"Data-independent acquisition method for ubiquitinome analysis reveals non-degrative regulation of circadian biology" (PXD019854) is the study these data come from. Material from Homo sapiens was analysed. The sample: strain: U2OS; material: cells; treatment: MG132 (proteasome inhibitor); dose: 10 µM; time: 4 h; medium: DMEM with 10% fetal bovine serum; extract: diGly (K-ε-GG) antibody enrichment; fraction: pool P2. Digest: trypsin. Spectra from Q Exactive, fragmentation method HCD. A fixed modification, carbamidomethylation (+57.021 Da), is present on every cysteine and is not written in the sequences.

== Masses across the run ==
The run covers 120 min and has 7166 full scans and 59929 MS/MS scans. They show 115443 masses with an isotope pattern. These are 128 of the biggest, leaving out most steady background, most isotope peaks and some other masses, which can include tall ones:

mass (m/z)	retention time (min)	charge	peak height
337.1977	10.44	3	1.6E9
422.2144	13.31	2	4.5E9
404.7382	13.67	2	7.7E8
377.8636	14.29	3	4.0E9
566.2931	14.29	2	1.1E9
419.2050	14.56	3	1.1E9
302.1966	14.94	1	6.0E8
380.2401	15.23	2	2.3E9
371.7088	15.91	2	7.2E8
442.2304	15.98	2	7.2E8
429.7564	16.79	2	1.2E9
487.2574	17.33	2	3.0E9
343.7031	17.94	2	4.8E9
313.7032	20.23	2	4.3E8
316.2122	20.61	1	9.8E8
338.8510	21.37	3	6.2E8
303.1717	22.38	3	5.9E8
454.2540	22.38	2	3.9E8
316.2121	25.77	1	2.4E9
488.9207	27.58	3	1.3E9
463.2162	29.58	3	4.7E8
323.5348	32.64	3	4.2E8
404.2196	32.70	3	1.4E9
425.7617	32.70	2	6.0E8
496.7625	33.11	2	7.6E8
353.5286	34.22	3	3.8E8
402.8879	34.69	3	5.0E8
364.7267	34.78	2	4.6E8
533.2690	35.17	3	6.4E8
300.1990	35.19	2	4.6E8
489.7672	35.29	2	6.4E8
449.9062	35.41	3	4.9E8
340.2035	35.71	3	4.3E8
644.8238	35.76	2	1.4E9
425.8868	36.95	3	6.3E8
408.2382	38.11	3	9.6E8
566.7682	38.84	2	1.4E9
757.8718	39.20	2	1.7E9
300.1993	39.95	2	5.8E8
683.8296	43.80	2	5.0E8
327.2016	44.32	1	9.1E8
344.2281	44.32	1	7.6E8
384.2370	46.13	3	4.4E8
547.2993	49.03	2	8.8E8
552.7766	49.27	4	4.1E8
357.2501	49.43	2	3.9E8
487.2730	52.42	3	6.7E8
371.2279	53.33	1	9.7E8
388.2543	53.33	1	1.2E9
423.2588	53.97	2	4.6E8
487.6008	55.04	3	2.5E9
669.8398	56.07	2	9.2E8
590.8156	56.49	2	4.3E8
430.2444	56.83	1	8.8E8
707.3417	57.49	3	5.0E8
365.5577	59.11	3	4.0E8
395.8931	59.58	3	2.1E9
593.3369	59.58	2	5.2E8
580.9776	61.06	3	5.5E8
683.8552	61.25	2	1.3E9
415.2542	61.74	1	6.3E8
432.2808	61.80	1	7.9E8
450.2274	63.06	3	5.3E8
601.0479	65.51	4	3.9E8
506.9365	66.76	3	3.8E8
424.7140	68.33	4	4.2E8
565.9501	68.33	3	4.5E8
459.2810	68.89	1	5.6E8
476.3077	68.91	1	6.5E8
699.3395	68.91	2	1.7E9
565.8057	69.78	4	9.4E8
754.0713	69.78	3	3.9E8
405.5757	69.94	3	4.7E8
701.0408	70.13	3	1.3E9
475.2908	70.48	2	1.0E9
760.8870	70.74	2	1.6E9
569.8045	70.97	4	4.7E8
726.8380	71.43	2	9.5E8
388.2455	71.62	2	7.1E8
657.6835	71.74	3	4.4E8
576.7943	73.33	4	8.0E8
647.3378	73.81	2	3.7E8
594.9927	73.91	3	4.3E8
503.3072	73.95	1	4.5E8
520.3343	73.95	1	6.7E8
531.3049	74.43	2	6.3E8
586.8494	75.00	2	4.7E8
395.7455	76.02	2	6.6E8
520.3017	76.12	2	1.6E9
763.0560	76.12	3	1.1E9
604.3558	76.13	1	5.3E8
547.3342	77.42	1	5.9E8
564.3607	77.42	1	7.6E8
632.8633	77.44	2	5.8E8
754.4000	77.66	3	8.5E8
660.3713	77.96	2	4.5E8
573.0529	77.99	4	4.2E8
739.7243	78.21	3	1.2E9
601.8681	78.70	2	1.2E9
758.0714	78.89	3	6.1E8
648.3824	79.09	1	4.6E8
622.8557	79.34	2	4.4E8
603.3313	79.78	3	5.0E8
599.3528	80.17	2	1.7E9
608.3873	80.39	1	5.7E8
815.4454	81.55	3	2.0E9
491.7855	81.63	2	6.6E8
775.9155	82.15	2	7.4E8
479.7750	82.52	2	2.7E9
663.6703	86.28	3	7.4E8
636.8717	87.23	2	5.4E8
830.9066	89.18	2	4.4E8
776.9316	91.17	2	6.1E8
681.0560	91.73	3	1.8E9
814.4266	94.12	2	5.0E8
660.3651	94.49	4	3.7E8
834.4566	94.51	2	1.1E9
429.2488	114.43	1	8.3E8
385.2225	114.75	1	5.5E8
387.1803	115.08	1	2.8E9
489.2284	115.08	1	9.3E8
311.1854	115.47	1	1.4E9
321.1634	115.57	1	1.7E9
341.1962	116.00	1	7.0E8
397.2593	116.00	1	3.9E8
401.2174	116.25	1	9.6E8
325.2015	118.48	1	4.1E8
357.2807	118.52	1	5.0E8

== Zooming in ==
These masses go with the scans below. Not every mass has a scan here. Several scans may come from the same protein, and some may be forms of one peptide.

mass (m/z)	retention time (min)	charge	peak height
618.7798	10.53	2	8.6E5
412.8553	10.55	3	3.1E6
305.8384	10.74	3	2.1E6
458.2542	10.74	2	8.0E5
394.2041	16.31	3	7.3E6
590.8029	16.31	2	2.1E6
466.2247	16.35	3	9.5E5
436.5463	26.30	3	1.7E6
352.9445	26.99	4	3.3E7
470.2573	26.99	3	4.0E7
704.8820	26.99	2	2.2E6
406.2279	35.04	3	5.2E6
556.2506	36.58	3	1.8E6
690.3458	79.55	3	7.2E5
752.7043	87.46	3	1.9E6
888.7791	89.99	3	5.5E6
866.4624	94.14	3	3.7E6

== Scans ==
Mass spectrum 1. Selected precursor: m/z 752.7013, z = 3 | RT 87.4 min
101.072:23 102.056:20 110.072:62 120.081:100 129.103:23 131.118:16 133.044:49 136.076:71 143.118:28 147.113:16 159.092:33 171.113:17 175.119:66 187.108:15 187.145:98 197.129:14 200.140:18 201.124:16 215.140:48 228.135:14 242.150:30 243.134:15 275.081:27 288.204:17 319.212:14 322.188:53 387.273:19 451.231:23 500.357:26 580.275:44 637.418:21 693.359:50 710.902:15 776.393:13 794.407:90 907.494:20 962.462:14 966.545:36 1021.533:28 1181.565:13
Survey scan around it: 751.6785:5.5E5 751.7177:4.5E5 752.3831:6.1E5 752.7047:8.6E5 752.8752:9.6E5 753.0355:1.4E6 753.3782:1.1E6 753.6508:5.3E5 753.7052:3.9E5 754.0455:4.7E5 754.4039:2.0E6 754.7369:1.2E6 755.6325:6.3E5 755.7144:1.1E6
Potential peptides: {"FDK(+114.04)SALEGLCNLTIEEFR": "firm"}
Fragment annotation: y1 175.119, y2 322.188, y3 451.231, y4 580.275, y5 693.359, y6 794.407, y7 907.494, y8 1021.533, y9 1181.565, b6 776.393, b8 962.462, immonium E 102.056, immonium F 120.081, immonium C(cam) 133.044

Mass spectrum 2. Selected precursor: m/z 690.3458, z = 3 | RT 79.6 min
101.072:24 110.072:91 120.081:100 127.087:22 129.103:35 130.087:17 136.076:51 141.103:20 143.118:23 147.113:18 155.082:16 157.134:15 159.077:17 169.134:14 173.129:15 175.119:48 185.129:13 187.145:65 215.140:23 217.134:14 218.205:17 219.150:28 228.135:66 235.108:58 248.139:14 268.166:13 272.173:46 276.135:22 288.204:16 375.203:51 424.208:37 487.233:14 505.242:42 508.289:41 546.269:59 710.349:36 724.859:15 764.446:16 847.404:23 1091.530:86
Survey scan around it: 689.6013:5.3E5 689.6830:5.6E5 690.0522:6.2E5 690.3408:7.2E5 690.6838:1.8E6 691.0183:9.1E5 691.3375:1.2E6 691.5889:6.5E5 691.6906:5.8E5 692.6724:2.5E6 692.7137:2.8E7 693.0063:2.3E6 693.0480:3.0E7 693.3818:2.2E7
Potential peptides: {"DFK(+114.04)VQFVPFHSDLGYR": "good"}
Fragment annotation: y1 175.119, y4 508.289, y6 710.349, y7 847.404, y7^2 424.208, y9 1091.530, y9^2 546.269, b3 505.242, y12-17^2 724.859, b3-18 487.233, a2 235.108, internal-VQ 228.135, internal-QF-28 248.139, internal-QF 276.135, internal-VQF 375.203, immonium Q 101.072, immonium H 110.072, immonium F 120.081, immonium Y 136.076

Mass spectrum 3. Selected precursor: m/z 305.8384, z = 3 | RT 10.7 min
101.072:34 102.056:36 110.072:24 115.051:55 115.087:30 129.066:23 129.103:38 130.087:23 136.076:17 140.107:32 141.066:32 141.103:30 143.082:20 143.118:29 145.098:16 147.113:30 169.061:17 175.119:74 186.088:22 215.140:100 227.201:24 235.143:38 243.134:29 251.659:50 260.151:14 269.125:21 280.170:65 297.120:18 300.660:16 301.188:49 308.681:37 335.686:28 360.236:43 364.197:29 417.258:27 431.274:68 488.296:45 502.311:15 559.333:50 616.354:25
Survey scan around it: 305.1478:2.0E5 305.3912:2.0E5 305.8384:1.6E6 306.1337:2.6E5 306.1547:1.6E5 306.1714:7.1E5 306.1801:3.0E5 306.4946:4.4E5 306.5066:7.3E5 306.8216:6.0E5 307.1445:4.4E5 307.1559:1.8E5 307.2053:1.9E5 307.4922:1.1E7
Potential peptides: {"LEGGAAK(+114.04)R": "firm"}
Fragment annotation: y1 175.119, y2 417.258, y3 488.296, y4 559.333, y4^2 280.170, y5 616.354, y5^2 308.681, b2 243.134, a2 215.140, internal-GGA 186.088, immonium E 102.056

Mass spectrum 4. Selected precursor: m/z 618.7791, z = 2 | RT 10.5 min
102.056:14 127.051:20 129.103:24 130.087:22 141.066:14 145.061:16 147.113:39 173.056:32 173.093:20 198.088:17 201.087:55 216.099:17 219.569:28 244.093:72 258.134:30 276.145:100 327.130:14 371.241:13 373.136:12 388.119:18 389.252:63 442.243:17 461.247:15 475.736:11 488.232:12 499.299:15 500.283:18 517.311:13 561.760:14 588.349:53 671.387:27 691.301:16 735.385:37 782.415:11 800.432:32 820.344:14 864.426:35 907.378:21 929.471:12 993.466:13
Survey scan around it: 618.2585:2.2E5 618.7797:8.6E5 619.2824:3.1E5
Potential peptides: {"GDAEEM(+15.99)AQK(+114.04)K": "firm"}
Fragment annotation: y1 147.113, y2 389.252, y3 517.311, y4 588.349, y5 735.385, y6 864.426, y7 993.466, b2 173.056, b3 244.093, b4 373.136, y1-18 129.103, y1-17 130.087, y2-18 371.241, y3-18 499.299, y3-17 500.283, y5-64 671.387, y6-64 800.432, y7-64 929.471, y7-18^2 488.232, a2 145.061, a3 216.099, internal-AE-28 173.093, internal-AE 201.087, internal-AQK(+114.04) 442.243, immonium E 102.056

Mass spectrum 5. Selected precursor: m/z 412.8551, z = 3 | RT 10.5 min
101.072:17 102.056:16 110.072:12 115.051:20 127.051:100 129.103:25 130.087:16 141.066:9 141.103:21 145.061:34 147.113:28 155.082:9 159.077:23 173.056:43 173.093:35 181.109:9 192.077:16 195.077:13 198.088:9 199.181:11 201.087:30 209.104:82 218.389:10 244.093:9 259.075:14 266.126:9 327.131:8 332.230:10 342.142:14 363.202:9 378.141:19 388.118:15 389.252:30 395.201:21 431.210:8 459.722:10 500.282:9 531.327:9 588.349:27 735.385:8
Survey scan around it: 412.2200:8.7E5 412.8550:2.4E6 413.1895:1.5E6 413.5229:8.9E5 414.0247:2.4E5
Same neutral mass as scan 4, at another charge and at about the same time. Recurring here: that scan's b2, b3, y1, y2, y4 and y5.
Potential peptides: {"GDAEEM(+15.99)AQK(+114.04)K": "firm"}
Fragment annotation: y1 147.113, y2 389.252, y4 588.349, y5 735.385, b2 173.056, b3 244.093, y1-18 129.103, y1-17 130.087, y3-17 500.282, a2 145.061, immonium Q 101.072, immonium E 102.056

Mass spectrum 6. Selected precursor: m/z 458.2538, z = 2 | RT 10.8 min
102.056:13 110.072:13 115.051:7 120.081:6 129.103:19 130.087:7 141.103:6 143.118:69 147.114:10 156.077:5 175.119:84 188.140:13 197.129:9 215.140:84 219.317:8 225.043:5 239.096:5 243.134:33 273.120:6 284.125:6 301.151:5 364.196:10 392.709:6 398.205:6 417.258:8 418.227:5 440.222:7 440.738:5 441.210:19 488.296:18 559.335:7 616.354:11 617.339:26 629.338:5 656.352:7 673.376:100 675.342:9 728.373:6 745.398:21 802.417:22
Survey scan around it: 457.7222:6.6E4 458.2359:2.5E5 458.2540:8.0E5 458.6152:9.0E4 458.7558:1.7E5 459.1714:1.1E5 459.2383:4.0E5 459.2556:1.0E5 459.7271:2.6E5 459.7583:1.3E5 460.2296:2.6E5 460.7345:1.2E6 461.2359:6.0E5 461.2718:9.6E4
Same neutral mass as scan 3, in a different charge state and at about the same time. The peaks in common include scan 3's b2, y1, y2, y3, y4 and y5.
Potential peptides: {"LEGGAAK(+114.04)R": "firm"}
Fragment annotation: y1 175.119, y2 417.258, y3 488.296, y4 559.335, y5 616.354, y6 673.376, y7 802.417, b2 243.134, y6-17 656.352, y7-18^2 392.709, a2 215.140, internal-GG 115.051, immonium E 102.056

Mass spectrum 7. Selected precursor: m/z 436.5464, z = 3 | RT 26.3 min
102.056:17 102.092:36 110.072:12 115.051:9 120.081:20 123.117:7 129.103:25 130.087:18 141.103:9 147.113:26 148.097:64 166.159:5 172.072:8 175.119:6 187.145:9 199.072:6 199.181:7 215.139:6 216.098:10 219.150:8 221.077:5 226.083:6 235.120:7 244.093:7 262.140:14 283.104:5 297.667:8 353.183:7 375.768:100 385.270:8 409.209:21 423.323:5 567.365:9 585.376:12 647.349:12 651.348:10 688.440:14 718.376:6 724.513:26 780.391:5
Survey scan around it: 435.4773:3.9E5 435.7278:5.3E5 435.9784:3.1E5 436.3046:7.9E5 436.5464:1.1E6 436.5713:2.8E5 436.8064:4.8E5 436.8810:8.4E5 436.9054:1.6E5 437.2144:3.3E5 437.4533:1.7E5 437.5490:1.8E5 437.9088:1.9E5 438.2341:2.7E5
Potential peptides: {"NEGNLEK(+114.04)FDK": "firm"}
Fragment annotation: y1 147.113, y2 262.140, y3 409.209, y4 651.348, y5 780.391, b2 244.093, y1-18 129.103, y1-17 130.087, b2-18 226.083, b3-18 283.104, a2 216.098, immonium E 102.056, immonium F 120.081

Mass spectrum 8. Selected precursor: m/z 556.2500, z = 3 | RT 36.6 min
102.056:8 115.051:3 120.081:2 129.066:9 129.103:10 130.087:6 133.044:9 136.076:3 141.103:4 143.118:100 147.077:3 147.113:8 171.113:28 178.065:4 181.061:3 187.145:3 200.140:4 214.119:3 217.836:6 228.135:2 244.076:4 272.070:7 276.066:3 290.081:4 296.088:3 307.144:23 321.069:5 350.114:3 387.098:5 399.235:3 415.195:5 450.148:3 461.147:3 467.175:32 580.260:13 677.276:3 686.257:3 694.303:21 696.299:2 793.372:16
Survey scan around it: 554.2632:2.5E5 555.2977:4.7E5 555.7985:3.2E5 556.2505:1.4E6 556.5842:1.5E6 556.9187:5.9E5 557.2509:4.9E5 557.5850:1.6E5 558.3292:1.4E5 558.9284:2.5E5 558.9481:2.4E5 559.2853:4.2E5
Potential peptides: {"GLECDGK(+114.04)VNICCK": "firm"}
Fragment annotation: y1 147.113, y2 307.144, y3 467.175, y4 580.260, y5 694.303, y6 793.372, b2 171.113, y1-18 129.103, y1-17 130.087, y3-17 450.148, y5-17 677.276, a2 143.118, internal-NI-28 200.140, internal-VN 214.119, internal-NI 228.135, internal-EC-18 272.070, internal-CD 276.066, internal-EC 290.081, internal-CC 321.069, internal-GK(+114.04)V 399.235, internal-DGK(+114.04) 415.195, immonium E 102.056, immonium C(cam) 133.044

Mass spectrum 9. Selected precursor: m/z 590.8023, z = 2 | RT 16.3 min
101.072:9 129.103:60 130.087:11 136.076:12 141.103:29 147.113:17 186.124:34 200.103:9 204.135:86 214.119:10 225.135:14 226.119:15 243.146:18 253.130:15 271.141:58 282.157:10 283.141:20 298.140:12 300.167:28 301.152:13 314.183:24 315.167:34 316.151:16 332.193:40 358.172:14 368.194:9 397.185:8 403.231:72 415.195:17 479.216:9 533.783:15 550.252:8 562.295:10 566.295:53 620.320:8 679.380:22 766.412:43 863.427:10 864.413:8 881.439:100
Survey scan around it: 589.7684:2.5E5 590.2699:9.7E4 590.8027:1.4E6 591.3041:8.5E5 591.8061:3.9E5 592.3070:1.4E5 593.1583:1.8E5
Potential peptides: {"GK(+114.04)DSLYAQGK": "firm"}
Fragment annotation: y1 147.113, y2 204.135, y3 332.193, y4 403.231, y5 566.295, y6 679.380, y7 766.412, y8 881.439, y9^2 562.295, b2 300.167, b3 415.195, y1-18 129.103, y1-17 130.087, y2-18 186.124, y3-18 314.183, y3-17 315.167, y8-18 863.427, y8-17 864.413, b2-18 282.157, b2-17 283.141, b3-18 397.185, internal-AQ 200.103, internal-DSL-18 298.140, internal-DSL 316.151, internal-K(+114.04)D 358.172, internal-DSLY 479.216, immonium Q 101.072, immonium Y 136.076

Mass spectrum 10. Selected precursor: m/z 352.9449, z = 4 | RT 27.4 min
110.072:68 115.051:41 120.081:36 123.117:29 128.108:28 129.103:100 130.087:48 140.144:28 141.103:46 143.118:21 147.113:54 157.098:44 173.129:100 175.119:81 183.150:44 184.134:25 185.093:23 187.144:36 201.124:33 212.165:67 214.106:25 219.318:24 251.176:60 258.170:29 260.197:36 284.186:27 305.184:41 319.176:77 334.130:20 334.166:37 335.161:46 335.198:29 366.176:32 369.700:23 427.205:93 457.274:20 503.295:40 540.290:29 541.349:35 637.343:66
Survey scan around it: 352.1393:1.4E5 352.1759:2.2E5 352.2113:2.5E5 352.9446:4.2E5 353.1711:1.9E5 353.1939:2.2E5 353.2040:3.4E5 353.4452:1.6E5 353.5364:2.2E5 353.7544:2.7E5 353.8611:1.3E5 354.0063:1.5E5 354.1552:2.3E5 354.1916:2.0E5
Potential peptides: {"VTDK(+114.04)LTPIHDR": "firm"}
Fragment annotation: y1 175.119, y3 427.205, y3^2 214.106, y4 540.290, y5 637.343, y5^2 319.176, y6^2 369.700, b2 201.124, a2 173.129, internal-IHD 366.176, immonium H 110.072

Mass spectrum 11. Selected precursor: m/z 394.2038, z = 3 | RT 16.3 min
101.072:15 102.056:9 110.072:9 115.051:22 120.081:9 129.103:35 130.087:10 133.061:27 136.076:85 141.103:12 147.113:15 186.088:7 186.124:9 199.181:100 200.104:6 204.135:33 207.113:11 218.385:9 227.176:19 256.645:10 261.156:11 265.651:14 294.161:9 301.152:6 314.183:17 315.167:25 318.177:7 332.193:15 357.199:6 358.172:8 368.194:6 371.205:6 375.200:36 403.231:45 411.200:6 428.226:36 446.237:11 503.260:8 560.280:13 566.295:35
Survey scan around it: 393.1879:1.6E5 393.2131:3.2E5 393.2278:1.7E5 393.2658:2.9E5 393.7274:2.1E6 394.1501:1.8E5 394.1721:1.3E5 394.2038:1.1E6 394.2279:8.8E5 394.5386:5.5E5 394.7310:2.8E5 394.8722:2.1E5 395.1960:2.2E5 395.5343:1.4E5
The same neutral mass as scan 9, at another charge and at about the same time. The peaks in common include that scan's y1, y2, y3, y4 and y5.
Potential peptides: {"GK(+114.04)DSLYAQGK": "firm"}
Fragment annotation: y1 147.113, y2 204.135, y3 332.193, y4 403.231, y5 566.295, y1-18 129.103, y1-17 130.087, y2-18 186.124, y3-18 314.183, y3-17 315.167, y7-17^2 375.200, immonium Q 101.072, immonium Y 136.076

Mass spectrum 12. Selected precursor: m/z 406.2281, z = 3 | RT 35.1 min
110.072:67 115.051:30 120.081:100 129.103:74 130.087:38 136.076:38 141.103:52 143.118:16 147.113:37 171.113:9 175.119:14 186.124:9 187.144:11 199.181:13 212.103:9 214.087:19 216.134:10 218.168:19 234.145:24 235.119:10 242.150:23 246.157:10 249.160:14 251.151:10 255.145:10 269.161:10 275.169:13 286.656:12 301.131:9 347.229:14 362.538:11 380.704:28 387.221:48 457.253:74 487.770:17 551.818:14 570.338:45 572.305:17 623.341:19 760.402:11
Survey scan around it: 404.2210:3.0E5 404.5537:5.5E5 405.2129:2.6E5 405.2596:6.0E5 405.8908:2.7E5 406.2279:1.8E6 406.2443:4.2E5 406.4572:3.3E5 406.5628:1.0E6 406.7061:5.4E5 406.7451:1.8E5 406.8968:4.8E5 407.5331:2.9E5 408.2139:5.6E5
Potential peptides: {"K(+114.04)TLHFEISK": "firm"}
Fragment annotation: y1 147.113, y2 234.145, y3 347.229, y5 623.341, y6 760.402, y6^2 380.704, y8^2 487.770, y1-18 129.103, y1-17 130.087, y2-18 216.134, immonium H 110.072, immonium F 120.081

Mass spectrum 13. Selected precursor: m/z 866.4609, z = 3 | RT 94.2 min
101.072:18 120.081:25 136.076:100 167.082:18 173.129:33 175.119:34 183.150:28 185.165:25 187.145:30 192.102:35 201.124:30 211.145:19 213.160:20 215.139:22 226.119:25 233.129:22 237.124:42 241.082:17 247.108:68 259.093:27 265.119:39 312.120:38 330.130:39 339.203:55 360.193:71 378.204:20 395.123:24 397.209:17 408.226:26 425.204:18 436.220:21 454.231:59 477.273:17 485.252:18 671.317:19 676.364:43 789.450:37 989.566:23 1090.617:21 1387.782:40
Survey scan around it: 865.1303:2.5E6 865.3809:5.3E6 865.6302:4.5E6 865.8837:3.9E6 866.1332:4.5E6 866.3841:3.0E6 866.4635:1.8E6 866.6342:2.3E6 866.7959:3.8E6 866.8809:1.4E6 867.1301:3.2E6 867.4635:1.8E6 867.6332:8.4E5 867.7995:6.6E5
Potential peptides: {"EEALSNPGALDLPSLTSLLSEK(+114.04)AK": "fair", "EEALSNPGALDLPSLTSLLSEKAK(+114.04)": "speculative"}
Localization is not certain.
Fragment annotation (best match): y5 676.364, y6 789.450, y8 989.566, y9 1090.617, y12 1387.782, b2 259.093, b3 330.130, y2-17 201.124, b2-18 241.082, b3-18 312.120, b4-18 425.204, internal-PGA 226.119, internal-PGAL 339.203, internal-PGALD 454.231

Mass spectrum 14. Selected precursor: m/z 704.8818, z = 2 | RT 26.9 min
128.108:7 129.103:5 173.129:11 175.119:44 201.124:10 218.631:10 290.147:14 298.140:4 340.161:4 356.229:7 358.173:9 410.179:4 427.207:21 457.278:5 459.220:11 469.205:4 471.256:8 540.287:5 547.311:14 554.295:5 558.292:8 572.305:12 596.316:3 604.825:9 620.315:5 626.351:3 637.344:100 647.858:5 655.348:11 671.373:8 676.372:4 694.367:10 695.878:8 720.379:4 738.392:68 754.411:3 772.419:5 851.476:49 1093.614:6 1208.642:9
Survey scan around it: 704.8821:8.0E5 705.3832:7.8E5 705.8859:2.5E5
The same neutral mass as scan 10, in a different charge state and at about the same time. Shared peaks include scan 10's b2, y1, y3, y4 and y5.
Potential peptides: {"VTDK(+114.04)LTPIHDR": "firm"}
Fragment annotation: y1 175.119, y2 290.147, y3 427.207, y4 540.287, y5 637.344, y6 738.392, y7 851.476, y8 1093.614, y8^2 547.311, y9 1208.642, y9^2 604.825, y10^2 655.348, b2 201.124, b4 558.292, b5 671.373, b6 772.419, y3-17 410.179, y5-17 620.315, y6-18 720.379, y9-17^2 596.316, b3-18 298.140, b6-18 754.411, a2 173.129, p-18^2 695.878, internal-K(+114.04)L 356.229, internal-DK(+114.04) 358.173, internal-K(+114.04)LT 457.278, internal-TDK(+114.04) 459.220, internal-DK(+114.04)L 471.256, internal-TDK(+114.04)L 572.305

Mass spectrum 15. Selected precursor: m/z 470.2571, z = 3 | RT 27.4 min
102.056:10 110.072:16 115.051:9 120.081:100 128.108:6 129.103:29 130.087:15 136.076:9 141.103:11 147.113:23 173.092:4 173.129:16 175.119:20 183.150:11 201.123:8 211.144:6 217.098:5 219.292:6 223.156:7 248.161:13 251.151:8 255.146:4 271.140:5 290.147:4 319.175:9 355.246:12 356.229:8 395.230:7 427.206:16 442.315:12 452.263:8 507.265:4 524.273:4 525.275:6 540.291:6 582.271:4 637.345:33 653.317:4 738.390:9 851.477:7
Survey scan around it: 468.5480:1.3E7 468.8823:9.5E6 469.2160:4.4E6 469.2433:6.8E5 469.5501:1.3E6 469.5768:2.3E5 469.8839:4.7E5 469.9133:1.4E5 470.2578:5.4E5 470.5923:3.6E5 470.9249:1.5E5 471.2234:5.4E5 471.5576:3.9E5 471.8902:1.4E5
Same neutral mass as scan 14, at another charge and at about the same time. Shared peaks include that scan's b2, y1, y2, y3, y4, y5, y6 and y7.
Potential peptides: {"VTDK(+114.04)LTPIHDR": "firm"}
Fragment annotation: y1 175.119, y2 290.147, y3 427.206, y4 540.291, y5 637.345, y5^2 319.175, y6 738.390, y7 851.477, b2 201.123, a2 173.129, immonium H 110.072

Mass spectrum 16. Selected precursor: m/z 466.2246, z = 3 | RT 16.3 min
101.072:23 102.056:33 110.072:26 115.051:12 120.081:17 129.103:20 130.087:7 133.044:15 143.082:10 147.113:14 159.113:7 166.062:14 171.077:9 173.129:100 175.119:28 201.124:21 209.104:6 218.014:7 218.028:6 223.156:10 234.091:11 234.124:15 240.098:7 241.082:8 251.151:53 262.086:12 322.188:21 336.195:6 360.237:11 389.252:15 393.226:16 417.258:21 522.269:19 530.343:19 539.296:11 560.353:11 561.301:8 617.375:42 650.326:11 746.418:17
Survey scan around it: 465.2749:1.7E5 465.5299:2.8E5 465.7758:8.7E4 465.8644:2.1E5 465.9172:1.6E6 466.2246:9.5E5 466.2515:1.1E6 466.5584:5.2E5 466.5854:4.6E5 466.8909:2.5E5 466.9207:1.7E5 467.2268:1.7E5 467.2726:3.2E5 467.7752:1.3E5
Potential peptides: {"TVCTLNM(+15.99)GDK(+114.04)K": "good"}
Fragment annotation: y1 147.113, y2 389.252, y4 561.301, b2 201.124, y1-18 129.103, y1-17 130.087, a2 173.129, immonium C(cam) 133.044

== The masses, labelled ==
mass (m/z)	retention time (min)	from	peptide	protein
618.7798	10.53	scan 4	GDAEEM(+15.99)AQK(+114.04)K	EPB41L2
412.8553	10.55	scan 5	GDAEEM(+15.99)AQK(+114.04)K	EPB41L2
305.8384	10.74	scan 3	LEGGAAK(+114.04)R	EPB41L2
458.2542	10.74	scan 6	LEGGAAK(+114.04)R	EPB41L2
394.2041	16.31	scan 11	GK(+114.04)DSLYAQGK	RPL36A
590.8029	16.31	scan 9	GK(+114.04)DSLYAQGK	RPL36A
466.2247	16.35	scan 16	TVCTLNM(+15.99)GDK(+114.04)K	SCAF11
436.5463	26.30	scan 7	NEGNLEK(+114.04)FDK	TLR4
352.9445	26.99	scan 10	VTDK(+114.04)LTPIHDR	PSMB6
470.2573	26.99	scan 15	VTDK(+114.04)LTPIHDR	PSMB6
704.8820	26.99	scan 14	VTDK(+114.04)LTPIHDR	PSMB6
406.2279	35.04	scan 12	K(+114.04)TLHFEISK	INHBA
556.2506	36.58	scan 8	GLECDGK(+114.04)VNICCK	INHBA
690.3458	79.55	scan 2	DFK(+114.04)VQFVPFHSDLGYR	ABHD12
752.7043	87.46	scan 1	FDK(+114.04)SALEGLCNLTIEEFR	TLR4
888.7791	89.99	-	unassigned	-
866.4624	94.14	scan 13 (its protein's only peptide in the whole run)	EEALSNPGALDLPSLTSLLSEK(+114.04)AK (site uncertain)	STN1 (rests on one peptide)

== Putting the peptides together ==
- Scans 1 and 7: 2 peptides of Toll-like receptor 4 (TLR4, O00206). These scans cover residues 265-289 of its 839 residues.
- Scans 3, 4, 5 and 6: 2 peptides of Band 4.1-like protein 2 (EPB41L2, O43491). These scans cover residues 127-136 and 185-192 of its 1005 residues.
- Scans 8 and 12: 2 peptides of Inhibin beta A chain (INHBA, P08476). These scans cover residues 134-142 and 311-323 of its 426 residues.